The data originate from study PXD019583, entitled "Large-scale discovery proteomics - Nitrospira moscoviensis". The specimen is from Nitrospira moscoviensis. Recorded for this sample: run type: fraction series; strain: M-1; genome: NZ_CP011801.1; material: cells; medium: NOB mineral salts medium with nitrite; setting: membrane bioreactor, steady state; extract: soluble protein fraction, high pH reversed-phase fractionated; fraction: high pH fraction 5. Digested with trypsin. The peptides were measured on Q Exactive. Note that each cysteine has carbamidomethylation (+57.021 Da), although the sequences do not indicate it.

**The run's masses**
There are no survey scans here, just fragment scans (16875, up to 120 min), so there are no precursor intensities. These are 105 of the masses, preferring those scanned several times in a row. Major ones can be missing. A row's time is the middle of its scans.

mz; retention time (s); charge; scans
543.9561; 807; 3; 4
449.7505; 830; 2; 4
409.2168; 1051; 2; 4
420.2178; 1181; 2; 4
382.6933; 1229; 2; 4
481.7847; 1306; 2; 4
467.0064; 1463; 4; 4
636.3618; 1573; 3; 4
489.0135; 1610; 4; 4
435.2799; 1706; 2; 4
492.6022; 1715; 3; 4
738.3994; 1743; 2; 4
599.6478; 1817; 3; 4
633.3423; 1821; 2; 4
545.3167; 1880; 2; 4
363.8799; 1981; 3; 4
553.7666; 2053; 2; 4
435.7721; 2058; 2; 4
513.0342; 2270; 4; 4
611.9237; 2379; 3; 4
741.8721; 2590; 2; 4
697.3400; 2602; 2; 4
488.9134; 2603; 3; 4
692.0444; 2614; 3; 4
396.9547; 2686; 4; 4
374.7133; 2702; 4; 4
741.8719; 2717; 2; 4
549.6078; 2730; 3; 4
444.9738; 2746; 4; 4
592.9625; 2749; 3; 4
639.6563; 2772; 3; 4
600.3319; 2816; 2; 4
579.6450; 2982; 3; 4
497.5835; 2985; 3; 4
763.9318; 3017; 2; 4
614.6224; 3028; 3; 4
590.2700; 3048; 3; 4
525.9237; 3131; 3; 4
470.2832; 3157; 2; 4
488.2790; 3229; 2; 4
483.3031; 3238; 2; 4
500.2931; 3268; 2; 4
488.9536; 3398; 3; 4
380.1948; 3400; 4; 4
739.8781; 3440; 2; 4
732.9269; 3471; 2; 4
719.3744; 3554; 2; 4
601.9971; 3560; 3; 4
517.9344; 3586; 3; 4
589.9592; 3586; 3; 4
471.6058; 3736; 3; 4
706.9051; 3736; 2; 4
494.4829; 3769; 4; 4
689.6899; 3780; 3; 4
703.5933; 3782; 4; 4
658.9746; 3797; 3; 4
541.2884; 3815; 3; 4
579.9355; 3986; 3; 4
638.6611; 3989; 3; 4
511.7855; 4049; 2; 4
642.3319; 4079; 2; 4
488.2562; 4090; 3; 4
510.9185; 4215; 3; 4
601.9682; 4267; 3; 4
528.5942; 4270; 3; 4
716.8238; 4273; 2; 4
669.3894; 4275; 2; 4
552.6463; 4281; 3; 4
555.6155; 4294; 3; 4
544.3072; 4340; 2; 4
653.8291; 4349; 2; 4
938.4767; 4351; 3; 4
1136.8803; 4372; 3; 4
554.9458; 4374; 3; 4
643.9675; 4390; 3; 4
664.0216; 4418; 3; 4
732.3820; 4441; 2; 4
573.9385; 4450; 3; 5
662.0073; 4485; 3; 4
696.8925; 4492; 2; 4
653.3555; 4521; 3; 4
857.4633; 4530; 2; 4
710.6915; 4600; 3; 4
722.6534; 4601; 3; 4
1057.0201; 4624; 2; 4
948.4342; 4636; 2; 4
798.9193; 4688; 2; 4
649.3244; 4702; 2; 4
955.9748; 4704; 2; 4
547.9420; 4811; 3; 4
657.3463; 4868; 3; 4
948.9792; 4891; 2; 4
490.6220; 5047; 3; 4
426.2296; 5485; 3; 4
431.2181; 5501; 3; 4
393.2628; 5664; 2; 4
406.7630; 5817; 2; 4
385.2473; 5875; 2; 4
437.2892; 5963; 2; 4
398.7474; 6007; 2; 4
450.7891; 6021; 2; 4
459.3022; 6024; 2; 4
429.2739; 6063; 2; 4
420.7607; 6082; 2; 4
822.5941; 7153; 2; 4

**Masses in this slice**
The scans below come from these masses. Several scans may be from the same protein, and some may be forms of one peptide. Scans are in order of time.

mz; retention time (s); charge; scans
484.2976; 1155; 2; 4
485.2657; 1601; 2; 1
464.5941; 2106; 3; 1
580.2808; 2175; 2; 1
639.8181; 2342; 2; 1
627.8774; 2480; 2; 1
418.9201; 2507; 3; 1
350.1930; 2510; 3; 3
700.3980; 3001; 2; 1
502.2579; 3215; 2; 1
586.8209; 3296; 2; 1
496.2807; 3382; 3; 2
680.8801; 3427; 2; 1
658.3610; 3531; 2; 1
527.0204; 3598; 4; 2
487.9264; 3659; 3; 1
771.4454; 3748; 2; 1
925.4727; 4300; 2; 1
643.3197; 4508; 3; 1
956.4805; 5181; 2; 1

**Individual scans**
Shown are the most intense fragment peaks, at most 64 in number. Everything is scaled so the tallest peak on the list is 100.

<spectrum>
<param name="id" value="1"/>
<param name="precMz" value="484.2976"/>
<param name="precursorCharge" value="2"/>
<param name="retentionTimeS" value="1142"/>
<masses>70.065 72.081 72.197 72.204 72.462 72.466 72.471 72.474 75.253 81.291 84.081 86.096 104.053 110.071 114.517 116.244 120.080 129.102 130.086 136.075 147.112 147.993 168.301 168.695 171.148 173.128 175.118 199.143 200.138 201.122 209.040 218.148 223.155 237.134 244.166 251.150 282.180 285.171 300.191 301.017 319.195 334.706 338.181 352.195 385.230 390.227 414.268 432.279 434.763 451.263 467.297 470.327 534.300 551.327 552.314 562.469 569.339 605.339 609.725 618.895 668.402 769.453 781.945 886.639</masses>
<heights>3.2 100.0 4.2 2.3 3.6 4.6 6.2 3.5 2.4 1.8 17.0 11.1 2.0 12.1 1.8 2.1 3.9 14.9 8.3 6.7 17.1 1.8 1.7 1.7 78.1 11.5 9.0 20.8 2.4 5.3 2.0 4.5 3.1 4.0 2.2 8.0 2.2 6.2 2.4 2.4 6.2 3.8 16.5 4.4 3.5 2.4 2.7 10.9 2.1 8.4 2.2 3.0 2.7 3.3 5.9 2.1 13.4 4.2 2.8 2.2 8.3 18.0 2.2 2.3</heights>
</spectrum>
Best match: VVTVHLTAK
How sure: 99%
Assignments:
m/z 72.081: imm. V
m/z 84.081: imm. K-NH3
m/z 86.096: imm. L/I
m/z 110.071: imm. H
m/z 129.102: y1-H2O
m/z 130.086: y1-NH3
m/z 147.112: y1
m/z 171.148: a2
m/z 199.143: b2
m/z 200.138: y2-H2O
m/z 201.122: y2-NH3
m/z 218.148: y2
m/z 223.155: internal-HL-CO
m/z 237.134: internal-VH
m/z 251.150: internal-HL
m/z 282.180: b3-H2O
m/z 285.171: y5^2+
m/z 300.191: b3
m/z 319.195: y3
m/z 334.706: y6^2+
m/z 338.181: internal-TVH
m/z 352.195: internal-HLT
m/z 385.230: y7^2+
m/z 414.268: y4-H2O
m/z 432.279: y4
m/z 434.763: y8^2+
m/z 451.263: internal-TVHL
m/z 551.327: y5-H2O
m/z 552.314: y5-NH3
m/z 569.339: y5
m/z 668.402: y6
m/z 769.453: y7

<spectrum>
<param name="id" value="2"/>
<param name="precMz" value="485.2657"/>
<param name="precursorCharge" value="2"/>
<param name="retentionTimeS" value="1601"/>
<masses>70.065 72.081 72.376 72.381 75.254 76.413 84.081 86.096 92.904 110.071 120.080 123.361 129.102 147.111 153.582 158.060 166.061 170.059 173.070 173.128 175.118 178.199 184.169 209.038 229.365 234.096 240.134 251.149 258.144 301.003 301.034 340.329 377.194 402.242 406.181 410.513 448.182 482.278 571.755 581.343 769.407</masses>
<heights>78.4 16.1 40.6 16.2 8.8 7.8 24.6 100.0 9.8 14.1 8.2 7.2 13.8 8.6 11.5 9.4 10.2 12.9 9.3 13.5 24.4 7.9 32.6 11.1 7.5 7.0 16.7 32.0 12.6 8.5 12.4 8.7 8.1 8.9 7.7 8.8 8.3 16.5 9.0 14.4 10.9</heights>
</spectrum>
Best match: LSGMVGLHR
How sure: 99%
Assignments:
m/z 72.081: imm. V
m/z 86.096: imm. L/I
m/z 110.071: imm. H
m/z 173.128: a2
m/z 175.118: y1
m/z 240.134: b3-H2O
m/z 258.144: b3
m/z 482.278: y4
m/z 581.343: y5
m/z 769.407: y7

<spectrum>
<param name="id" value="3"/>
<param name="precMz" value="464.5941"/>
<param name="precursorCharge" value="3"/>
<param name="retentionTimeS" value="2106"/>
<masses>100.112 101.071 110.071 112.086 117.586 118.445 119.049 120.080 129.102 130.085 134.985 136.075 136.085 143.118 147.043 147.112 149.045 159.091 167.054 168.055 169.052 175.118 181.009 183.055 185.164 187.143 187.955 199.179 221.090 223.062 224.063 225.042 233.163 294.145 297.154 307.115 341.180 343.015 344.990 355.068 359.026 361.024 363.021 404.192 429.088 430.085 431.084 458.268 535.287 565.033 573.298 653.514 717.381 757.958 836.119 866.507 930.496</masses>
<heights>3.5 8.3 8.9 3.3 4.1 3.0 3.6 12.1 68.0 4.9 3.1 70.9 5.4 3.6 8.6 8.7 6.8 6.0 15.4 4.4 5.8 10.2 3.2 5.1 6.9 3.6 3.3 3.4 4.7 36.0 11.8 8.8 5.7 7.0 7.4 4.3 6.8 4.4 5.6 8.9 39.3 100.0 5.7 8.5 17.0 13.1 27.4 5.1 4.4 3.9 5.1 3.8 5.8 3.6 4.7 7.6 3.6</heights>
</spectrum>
Best match: YGLKPAQVIQM(ox)K
How sure: 70%
Assignments:
m/z 101.071: imm. Q
m/z 129.102: y1-H2O
m/z 130.085: y1-NH3
m/z 136.075: imm. Y
m/z 147.112: y1
m/z 221.090: b2
m/z 294.145: y2
m/z 404.192: y3-H2O
m/z 535.287: y4
m/z 866.507: y8-CH4SO
m/z 930.496: y8

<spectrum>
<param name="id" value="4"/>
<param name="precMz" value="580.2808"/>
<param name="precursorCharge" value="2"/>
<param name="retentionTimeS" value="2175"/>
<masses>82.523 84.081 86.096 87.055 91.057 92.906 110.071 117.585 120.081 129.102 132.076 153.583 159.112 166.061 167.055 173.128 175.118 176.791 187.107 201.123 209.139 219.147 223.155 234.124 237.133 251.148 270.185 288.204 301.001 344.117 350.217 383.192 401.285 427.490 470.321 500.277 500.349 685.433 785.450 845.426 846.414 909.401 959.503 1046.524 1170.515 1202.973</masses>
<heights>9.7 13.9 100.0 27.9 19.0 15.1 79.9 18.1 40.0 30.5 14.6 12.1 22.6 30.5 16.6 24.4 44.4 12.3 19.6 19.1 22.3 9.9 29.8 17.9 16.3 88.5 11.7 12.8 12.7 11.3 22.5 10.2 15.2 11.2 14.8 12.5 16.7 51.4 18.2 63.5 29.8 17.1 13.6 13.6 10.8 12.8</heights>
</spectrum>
Best match: LHVM(ox)DLMER
How sure: 65%
Other candidates: LHVMDLM(ox)ER (prob. 25%)
Assignments, assuming the first:
m/z 86.096: imm. L/I
m/z 110.071: imm. H
m/z 175.118: y1
m/z 223.155: a2
m/z 251.148: b2
m/z 350.217: b3
m/z 909.401: y7

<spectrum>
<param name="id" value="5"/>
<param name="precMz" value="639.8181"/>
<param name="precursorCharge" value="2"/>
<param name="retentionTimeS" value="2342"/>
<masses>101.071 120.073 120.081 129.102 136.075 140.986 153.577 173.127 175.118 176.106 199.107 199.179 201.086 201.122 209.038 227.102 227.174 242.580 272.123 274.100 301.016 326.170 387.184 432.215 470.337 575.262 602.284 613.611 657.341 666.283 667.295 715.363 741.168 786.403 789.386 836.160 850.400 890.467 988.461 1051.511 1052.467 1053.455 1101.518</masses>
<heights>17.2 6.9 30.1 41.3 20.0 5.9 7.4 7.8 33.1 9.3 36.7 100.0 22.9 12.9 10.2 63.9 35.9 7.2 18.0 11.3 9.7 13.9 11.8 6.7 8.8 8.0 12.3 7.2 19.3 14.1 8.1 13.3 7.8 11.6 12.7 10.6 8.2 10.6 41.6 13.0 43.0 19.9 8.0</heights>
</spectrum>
Best match: ILSDALM(ox)SQER
How sure: 99%
Assignments:
m/z 101.071: imm. Q
m/z 175.118: y1
m/z 199.179: a2
m/z 227.174: b2
m/z 274.100: internal-SDA
m/z 387.184: internal-LSDA
m/z 432.215: y3
m/z 602.284: y5-CH4SO
m/z 666.283: y5
m/z 786.403: y7-CH4SO
m/z 850.400: y7
m/z 988.461: y9-CH4SO
m/z 1052.467: y9

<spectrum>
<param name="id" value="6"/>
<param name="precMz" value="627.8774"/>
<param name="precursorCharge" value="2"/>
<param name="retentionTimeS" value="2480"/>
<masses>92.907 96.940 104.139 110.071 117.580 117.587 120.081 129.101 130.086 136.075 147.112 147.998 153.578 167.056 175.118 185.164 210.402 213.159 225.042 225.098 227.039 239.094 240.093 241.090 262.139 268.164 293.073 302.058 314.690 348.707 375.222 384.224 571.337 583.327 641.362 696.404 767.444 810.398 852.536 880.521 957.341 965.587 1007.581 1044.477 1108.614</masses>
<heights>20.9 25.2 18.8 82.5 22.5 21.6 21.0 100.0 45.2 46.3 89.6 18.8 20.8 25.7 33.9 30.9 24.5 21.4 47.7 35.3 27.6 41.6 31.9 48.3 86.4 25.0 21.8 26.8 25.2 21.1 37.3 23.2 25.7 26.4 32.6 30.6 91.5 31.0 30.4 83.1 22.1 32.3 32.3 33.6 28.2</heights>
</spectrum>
Best match: RLQANLAIIDK
How sure: 99%
Assignments:
m/z 129.101: y1-H2O
m/z 130.086: y1-NH3
m/z 147.112: y1
m/z 262.139: y2
m/z 348.707: b6^2+
m/z 375.222: y3
m/z 384.224: b7^2+
m/z 583.327: b5
m/z 696.404: b6
m/z 767.444: b7
m/z 852.536: a8
m/z 880.521: b8
m/z 1108.614: b10

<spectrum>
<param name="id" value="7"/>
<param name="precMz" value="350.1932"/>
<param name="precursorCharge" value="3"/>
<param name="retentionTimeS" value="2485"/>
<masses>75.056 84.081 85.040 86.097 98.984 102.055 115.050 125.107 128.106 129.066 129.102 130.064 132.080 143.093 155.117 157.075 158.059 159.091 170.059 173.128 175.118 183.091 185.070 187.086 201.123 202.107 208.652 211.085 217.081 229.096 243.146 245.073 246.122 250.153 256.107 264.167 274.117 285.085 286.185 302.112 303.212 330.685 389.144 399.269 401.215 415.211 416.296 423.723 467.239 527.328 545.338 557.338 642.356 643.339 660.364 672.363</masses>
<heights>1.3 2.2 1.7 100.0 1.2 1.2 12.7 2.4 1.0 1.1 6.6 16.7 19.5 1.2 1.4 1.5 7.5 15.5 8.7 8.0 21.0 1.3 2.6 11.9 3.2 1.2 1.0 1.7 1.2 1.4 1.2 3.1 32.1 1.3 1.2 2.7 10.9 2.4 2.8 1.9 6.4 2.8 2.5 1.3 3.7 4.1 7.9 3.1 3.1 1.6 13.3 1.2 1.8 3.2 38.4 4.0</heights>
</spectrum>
Best match: no reliable match

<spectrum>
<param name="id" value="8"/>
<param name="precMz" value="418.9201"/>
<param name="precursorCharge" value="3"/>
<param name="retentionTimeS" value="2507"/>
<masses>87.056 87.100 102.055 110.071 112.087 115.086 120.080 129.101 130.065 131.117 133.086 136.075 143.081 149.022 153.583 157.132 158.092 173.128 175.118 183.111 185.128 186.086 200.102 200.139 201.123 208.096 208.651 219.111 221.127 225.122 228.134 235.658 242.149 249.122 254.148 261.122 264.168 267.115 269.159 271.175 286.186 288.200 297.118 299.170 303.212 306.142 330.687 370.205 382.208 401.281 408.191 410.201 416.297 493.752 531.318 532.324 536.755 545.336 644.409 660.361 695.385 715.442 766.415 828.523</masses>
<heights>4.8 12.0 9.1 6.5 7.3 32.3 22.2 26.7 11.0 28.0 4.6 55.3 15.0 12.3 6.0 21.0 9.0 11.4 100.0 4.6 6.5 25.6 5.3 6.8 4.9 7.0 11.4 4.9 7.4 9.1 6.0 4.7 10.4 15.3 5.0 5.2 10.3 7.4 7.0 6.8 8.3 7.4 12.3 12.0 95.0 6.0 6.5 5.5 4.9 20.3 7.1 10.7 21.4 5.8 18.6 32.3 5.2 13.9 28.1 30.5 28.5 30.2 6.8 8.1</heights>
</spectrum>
Best match: LQANLAIIDKR
How sure: 98%
Assignments:
m/z 87.056: imm. N
m/z 112.087: imm. R-NH3
m/z 158.092: y1-NH3
m/z 175.118: y1
m/z 225.122: b2-NH3
m/z 242.149: b2
m/z 286.186: y2-NH3
m/z 299.170: internal-ANL
m/z 303.212: y2
m/z 370.205: internal-ANLA
m/z 410.201: b4-NH3
m/z 531.318: y4
m/z 644.409: y5
m/z 715.442: y6
m/z 828.523: y7
Likely also present: AAYMLIR [z=2] - b2 143.081, y2 288.200, b3 306.142, y3 401.281, y4 532.324, y5 695.385

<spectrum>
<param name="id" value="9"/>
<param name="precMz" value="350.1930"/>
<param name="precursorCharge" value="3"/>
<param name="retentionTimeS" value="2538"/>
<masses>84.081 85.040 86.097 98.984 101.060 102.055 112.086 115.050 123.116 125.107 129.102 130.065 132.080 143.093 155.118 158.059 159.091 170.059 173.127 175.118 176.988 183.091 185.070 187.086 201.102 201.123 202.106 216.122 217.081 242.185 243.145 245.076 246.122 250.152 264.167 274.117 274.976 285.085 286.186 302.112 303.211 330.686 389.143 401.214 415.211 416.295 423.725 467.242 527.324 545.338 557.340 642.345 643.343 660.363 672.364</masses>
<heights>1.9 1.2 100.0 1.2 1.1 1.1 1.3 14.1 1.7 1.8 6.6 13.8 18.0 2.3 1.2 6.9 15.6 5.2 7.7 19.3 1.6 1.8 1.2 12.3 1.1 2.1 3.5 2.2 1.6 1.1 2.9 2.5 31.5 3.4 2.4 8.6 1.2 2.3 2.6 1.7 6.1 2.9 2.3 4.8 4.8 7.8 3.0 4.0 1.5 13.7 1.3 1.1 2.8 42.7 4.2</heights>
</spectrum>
Best match: unidentified

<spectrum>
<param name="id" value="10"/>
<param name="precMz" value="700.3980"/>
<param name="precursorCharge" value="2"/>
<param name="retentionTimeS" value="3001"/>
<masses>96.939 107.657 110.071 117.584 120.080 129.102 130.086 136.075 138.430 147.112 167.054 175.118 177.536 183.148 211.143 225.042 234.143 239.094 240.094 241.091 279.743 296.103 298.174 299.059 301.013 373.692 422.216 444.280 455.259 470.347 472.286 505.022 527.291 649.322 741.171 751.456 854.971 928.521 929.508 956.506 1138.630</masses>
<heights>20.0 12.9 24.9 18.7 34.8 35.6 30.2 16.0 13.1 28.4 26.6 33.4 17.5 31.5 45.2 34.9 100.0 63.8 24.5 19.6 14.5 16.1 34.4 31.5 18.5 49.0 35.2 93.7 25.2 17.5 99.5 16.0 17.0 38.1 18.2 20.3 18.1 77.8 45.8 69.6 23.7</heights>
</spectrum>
Best match: YRSELPPIPLSK
How sure: 99%
Assignments:
m/z 129.102: y1-H2O
m/z 130.086: y1-NH3
m/z 136.075: imm. Y
m/z 147.112: y1
m/z 234.143: y2
m/z 298.174: internal-PLS
m/z 373.692: b6^2+
m/z 422.216: b7^2+
m/z 444.280: y4
m/z 527.291: b9^2+
m/z 649.322: b5
m/z 751.456: y7
m/z 928.521: a8
m/z 956.506: b8

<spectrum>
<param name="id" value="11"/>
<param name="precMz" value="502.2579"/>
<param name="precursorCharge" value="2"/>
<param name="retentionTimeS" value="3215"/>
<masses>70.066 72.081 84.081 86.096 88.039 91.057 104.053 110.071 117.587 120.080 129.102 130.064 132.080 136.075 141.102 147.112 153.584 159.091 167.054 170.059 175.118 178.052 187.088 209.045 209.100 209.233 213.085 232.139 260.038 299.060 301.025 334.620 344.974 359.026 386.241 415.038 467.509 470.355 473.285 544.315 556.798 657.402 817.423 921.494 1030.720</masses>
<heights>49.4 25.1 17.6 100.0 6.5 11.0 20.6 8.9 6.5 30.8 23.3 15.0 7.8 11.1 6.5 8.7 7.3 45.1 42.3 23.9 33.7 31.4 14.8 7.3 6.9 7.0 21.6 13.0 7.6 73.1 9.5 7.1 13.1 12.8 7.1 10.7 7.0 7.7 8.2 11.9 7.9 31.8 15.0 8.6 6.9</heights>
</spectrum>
Best match: WCLAQGLR
How sure: 99%
Assignments:
m/z 86.096: imm. L/I
m/z 159.091: imm. W
m/z 175.118: y1
m/z 473.285: y4
m/z 544.315: y5
m/z 657.402: y6
m/z 817.423: y7

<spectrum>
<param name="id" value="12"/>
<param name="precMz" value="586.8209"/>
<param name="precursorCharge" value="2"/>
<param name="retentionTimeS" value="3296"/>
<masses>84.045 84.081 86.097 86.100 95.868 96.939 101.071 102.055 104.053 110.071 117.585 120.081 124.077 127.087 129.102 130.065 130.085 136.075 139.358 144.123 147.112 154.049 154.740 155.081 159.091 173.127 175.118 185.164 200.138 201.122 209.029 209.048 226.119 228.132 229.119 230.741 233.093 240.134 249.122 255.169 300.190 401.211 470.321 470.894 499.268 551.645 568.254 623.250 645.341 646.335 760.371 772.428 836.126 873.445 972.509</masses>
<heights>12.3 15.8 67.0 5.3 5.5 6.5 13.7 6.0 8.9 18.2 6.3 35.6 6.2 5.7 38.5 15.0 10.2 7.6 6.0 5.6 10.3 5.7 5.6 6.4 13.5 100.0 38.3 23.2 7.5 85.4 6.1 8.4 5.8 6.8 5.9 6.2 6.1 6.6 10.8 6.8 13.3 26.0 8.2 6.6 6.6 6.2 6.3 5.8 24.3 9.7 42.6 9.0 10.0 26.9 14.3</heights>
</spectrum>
Best match: TVVLN(deam)GWVQR
How sure: 98%
Assignments:
m/z 84.045: imm. Q-NH3
m/z 86.097: imm. L/I
m/z 101.071: imm. Q
m/z 159.091: imm. W
m/z 173.127: a2
m/z 175.118: y1
m/z 200.138: internal-VQ-CO
m/z 201.122: b2
m/z 228.132: internal-VQ
m/z 229.119: internal-LN(deam)
m/z 300.190: b3
m/z 645.341: y5
m/z 760.371: y6
m/z 873.445: y7
m/z 972.509: y8

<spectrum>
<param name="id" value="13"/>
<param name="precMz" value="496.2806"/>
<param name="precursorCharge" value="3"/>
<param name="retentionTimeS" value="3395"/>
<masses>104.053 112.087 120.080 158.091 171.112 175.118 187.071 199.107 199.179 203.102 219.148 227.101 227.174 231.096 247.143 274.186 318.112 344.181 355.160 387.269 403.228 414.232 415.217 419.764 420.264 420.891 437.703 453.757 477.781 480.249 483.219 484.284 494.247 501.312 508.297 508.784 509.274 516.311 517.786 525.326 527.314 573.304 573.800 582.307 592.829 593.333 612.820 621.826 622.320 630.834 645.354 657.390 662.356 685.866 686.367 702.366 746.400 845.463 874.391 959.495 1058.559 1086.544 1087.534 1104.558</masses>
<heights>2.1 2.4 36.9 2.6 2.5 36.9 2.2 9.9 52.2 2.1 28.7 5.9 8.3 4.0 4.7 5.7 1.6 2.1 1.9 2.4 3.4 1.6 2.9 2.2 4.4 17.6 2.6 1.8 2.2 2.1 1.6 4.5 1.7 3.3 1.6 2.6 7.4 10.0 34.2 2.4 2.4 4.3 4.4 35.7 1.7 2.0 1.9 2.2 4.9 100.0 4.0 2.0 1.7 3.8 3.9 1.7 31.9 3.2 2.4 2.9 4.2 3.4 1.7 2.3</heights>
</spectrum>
Best match: unidentified

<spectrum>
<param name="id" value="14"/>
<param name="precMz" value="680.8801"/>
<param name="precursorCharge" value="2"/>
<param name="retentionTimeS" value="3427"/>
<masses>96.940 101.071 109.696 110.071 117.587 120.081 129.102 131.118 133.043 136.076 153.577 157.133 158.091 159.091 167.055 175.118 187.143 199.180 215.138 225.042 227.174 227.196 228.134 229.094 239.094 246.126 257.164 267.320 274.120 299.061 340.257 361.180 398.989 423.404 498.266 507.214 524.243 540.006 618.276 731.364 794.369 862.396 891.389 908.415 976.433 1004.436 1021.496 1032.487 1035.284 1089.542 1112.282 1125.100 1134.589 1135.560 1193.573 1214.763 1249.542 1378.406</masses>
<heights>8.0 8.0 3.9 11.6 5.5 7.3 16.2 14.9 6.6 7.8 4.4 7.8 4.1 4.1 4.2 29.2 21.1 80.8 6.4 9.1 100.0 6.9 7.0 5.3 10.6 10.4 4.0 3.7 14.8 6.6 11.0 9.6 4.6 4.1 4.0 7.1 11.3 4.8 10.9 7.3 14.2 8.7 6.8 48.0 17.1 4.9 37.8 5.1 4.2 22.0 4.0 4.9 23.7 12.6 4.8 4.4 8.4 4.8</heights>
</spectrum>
Best match: ILIINNGVYGER
How sure: 99%
Assignments:
m/z 136.076: imm. Y
m/z 158.091: y1-NH3
m/z 175.118: y1
m/z 199.180: a2
m/z 227.174: b2
m/z 228.134: internal-IN
m/z 229.094: internal-NN
m/z 340.257: b3
m/z 361.180: y3
m/z 507.214: y4-NH3
m/z 524.243: y4
m/z 794.369: y7
m/z 891.389: y8-NH3
m/z 908.415: y8
m/z 1021.496: y9
m/z 1134.589: y10

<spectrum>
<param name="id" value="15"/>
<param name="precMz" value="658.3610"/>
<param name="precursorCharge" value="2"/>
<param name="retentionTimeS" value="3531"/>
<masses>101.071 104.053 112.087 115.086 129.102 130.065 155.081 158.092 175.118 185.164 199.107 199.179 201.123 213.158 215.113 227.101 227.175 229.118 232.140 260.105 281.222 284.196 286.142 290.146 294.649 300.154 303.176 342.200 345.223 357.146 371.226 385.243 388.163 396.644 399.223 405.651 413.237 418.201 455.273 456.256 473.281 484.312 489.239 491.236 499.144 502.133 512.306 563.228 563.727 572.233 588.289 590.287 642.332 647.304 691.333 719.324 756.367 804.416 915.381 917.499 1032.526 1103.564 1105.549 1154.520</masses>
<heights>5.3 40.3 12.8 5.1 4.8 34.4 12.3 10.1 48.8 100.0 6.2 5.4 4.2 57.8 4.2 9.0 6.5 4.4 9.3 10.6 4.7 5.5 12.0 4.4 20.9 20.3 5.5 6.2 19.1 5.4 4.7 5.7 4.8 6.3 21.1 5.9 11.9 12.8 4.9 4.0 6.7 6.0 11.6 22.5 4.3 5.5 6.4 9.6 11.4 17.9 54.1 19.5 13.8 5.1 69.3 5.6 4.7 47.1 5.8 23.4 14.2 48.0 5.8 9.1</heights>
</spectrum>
Best match: LVADLITTAGADR
How sure: 99%
Assignments:
m/z 112.087: imm. R-NH3
m/z 158.092: y1-NH3
m/z 175.118: y1
m/z 185.164: a2
m/z 199.179: internal-LI-CO
m/z 201.123: internal-DL-CO
m/z 213.158: b2
m/z 227.175: internal-LI
m/z 229.118: internal-DL
m/z 284.196: b3
m/z 290.146: y2
m/z 300.154: internal-ADL
m/z 342.200: internal-DLI
m/z 371.226: a4
m/z 399.223: b4
m/z 413.237: internal-ADLI
m/z 418.201: y4
m/z 484.312: a5
m/z 489.239: y5
m/z 512.306: b5
m/z 590.287: y6
m/z 691.333: y7
m/z 804.416: y8
m/z 917.499: y9
m/z 1032.526: y10
m/z 1103.564: y11
Likely also present: AAMQQLPAEHHVEDVGTVMPGMAGR [z=4] - y2 232.140, y3 303.176, y5 491.236, y6 588.289, y7 719.324

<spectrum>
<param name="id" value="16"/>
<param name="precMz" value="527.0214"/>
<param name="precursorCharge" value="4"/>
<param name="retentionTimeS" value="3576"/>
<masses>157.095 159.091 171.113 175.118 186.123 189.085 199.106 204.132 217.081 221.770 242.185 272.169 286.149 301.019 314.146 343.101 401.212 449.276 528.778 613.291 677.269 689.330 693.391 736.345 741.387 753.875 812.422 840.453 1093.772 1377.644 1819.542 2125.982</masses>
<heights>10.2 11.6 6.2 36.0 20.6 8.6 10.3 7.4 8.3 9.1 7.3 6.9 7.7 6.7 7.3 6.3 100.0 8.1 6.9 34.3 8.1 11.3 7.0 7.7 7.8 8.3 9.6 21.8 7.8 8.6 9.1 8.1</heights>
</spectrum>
Best match: LGVSELKYDWTAKPDPER via the M+1 peak
How sure: 90%
Assignments:
m/z 157.095: internal-GV
m/z 159.091: imm. W
m/z 171.113: b2
m/z 175.118: y1
m/z 189.085: internal-SE-CO
m/z 217.081: internal-SE
m/z 242.185: a3
m/z 286.149: y2-H2O
m/z 401.212: y3
m/z 613.291: y5
m/z 689.330: y11^2+
m/z 741.387: y6
m/z 812.422: y7
m/z 1377.644: y11

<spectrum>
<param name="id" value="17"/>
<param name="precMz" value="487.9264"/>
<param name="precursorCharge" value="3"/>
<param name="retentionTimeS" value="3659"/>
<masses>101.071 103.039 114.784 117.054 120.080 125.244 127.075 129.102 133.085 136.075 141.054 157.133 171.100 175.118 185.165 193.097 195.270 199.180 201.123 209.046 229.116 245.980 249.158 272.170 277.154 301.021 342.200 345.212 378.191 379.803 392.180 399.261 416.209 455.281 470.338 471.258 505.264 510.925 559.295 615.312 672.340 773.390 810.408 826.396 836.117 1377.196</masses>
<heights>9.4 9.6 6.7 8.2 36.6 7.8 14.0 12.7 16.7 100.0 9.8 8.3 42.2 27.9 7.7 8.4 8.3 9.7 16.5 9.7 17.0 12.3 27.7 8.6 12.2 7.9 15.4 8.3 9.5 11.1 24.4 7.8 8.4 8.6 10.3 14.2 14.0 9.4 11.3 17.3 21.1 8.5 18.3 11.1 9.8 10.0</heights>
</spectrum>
Best match: YLDLLATGGSQAPR
How sure: 99%
Assignments:
m/z 101.071: imm. Q
m/z 136.075: imm. Y
m/z 175.118: y1
m/z 249.158: a2
m/z 272.170: y2
m/z 277.154: b2
m/z 342.200: internal-LDL
m/z 378.191: y8-H2O^2+
m/z 392.180: b3
m/z 399.261: internal-LLAT
m/z 455.281: internal-LDLL
m/z 505.264: b4
m/z 615.312: y6
m/z 672.340: y7
m/z 773.390: y8

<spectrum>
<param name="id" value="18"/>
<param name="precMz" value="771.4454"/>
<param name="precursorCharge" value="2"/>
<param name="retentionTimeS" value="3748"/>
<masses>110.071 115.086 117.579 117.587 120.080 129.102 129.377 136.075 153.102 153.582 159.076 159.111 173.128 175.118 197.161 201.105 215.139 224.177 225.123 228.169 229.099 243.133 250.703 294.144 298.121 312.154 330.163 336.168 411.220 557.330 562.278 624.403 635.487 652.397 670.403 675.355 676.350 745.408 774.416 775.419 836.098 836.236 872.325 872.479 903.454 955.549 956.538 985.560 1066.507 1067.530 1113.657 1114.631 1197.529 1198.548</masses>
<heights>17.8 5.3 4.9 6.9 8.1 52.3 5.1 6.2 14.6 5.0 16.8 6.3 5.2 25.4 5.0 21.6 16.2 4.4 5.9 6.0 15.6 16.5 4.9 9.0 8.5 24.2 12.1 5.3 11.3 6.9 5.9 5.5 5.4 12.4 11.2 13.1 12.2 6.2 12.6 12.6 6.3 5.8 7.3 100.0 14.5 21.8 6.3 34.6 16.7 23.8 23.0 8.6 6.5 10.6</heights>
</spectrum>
Best match: ELSVKLPTASEVIR
How sure: 99%
Assignments:
m/z 159.076: internal-AS
m/z 175.118: y1
m/z 215.139: a2
m/z 225.123: b2-H2O
m/z 228.169: internal-VK
m/z 243.133: b2
m/z 312.154: b3-H2O
m/z 330.163: b3
m/z 411.220: b4-H2O
m/z 557.330: b5
m/z 652.397: b6-H2O
m/z 670.403: b6
m/z 775.419: y7
m/z 872.479: y8
m/z 985.560: y9
m/z 1113.657: y10

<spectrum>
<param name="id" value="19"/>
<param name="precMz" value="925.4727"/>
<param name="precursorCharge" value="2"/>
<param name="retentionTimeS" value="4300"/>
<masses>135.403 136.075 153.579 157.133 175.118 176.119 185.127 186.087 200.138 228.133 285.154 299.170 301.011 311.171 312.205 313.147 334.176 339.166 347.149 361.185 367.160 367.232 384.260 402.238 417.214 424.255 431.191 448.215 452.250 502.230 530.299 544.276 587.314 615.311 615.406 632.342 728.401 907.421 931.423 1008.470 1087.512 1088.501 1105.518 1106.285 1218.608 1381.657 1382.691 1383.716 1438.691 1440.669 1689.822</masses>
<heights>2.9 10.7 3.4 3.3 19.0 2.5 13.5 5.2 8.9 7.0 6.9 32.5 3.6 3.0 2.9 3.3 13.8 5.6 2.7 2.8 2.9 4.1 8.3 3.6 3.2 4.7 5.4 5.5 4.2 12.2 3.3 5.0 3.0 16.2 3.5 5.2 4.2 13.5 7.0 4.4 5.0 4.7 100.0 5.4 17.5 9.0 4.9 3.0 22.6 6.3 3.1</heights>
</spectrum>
Best match: LANIGYLPTPSQAYADR
How sure: 99%
Assignments:
m/z 136.075: imm. Y
m/z 157.133: a2
m/z 175.118: y1
m/z 176.119: y1 isotope
m/z 185.127: b2
m/z 186.087: internal-AN
m/z 200.138: internal-NI-CO
m/z 228.133: internal-NI
m/z 285.154: internal-NIG
m/z 299.170: b3
m/z 313.147: internal-PSQ
m/z 334.176: internal-IGY
m/z 361.185: y3
m/z 448.215: internal-NIGY
m/z 452.250: b5-NH3
m/z 615.311: b6-NH3
m/z 632.342: b6
m/z 728.401: b7-NH3
m/z 907.421: y8
m/z 1008.470: y9
m/z 1087.512: y10-H2O
m/z 1088.501: y10-NH3
m/z 1105.518: y10
m/z 1218.608: y11
m/z 1381.657: y12
m/z 1438.691: y13

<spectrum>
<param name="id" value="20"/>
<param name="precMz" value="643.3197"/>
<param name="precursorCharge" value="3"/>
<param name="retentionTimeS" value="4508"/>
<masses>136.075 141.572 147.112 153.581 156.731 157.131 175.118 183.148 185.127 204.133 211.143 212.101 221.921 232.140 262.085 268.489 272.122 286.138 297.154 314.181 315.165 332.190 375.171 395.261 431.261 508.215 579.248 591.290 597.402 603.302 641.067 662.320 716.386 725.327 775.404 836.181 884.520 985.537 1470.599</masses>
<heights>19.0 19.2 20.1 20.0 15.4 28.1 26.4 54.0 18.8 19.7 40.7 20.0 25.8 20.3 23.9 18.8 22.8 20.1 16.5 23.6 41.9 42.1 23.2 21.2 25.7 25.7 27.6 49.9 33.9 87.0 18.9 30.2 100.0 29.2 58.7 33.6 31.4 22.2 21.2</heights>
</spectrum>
Best match: EGPNQAQIM(ox)NIIGDVQGK
How sure: 90%
Assignments:
m/z 147.112: y1
m/z 204.133: y2
m/z 272.122: internal-GDV
m/z 286.138: internal-IGD
m/z 314.181: y3-H2O
m/z 315.165: y3-NH3
m/z 332.190: y3
m/z 431.261: y4
m/z 508.215: b5-H2O
m/z 579.248: b6-H2O
m/z 603.302: y6
m/z 716.386: y7
m/z 725.327: b7

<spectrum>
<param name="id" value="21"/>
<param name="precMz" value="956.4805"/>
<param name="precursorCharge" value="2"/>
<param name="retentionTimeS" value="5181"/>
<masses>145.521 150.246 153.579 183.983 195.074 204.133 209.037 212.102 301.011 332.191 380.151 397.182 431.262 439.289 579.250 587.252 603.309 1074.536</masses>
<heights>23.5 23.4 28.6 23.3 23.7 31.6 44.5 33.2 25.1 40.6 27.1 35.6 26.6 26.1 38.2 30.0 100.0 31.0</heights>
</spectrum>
Against scan 20, this peptide measures about 15.99 Da lighter. The peaks in common include scan 20's y2, y3, y4 and y6.
Best match: EGPNQAQIMNIIGDVQGK
How sure: 60%
Assignments:
m/z 204.133: y2
m/z 212.102: internal-PN
m/z 332.191: y3
m/z 380.151: b4-H2O
m/z 397.182: internal-GPNQ
m/z 431.262: y4
m/z 579.250: b6-H2O
m/z 603.309: y6

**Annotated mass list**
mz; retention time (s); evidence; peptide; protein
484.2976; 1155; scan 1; VVTVHLTAK; Transcriptional regulator, MarR family (A0A0K2GGW6)
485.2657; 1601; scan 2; LSGMVGLHR; phnW
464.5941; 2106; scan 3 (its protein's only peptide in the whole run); YGLKPAQVIQM(ox)K (uncertain); cysH, if the peptide is right (rests on one peptide)
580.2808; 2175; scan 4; LHVM(ox)DLMER (site uncertain); aspS
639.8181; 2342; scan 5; ILSDALM(ox)SQER; Putative Oligoendopeptidase F (A0A0K2GGB6)
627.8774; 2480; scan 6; RLQANLAIIDK; prsA
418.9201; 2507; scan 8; LQANLAIIDKR; prsA
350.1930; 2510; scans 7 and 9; no label; -
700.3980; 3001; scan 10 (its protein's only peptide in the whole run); YRSELPPIPLSK; Uncharacterized protein (A0A0K2G7Q4) (rests on one peptide)
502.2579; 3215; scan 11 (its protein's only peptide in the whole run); WCLAQGLR; N-acetyltransferase domain-containing protein (A0A0K2GBQ2) (rests on one peptide)
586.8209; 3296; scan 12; TVVLN(deam)GWVQR; aspS
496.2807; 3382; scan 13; no label; -
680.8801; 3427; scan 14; ILIINNGVYGER; phnW
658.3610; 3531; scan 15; LVADLITTAGADR; prsA
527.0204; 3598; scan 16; LGVSELKYDWTAKPDPER via the M+1 peak; phnW
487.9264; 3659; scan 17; YLDLLATGGSQAPR; Putative Oligoendopeptidase F (A0A0K2GGB6)
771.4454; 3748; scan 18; ELSVKLPTASEVIR; Transcriptional regulator, MarR family (A0A0K2GGW6)
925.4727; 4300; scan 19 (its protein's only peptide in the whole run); LANIGYLPTPSQAYADR; Lipoprotein (A0A0K2GAQ7) (rests on one peptide)
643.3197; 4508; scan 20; EGPNQAQIM(ox)NIIGDVQGK; prsA
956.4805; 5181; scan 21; EGPNQAQIMNIIGDVQGK (uncertain); prsA, if the peptide is right

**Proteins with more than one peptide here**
- Scans 1 and 18: 2 peptides of Transcriptional regulator, MarR family (NITMOv2_3818, A0A0K2GGW6). These scans cover residues 67-80 and 99-107 of its 220 residues.
- Scans 2, 14 and 16: 3 peptides of 2-aminoethylphosphonate--pyruvate transaminase (phnW, A0A0K2G858). These scans cover residues 81-119 of its 360 residues.
- Scans 4 and 12: 2 peptides of Aspartate--tRNA(Asp/Asn) ligase (aspS, A0A0K2GA72). These scans cover residues 19-28 and 247-255 of its 587 residues.
- Scans 5 and 17: 2 peptides of Putative Oligoendopeptidase F (NITMOv2_3603, A0A0K2GGB6). These scans cover residues 432-442 and 555-568 of its 603 residues.
- Scans 6, 8, 15 and 20: 4 peptides of Ribose-phosphate pyrophosphokinase (prsA, A0A0K2G8Y7). These scans cover residues 112-124, 183-194 and 196-213 of its 313 residues. Scan 21 may belong here too.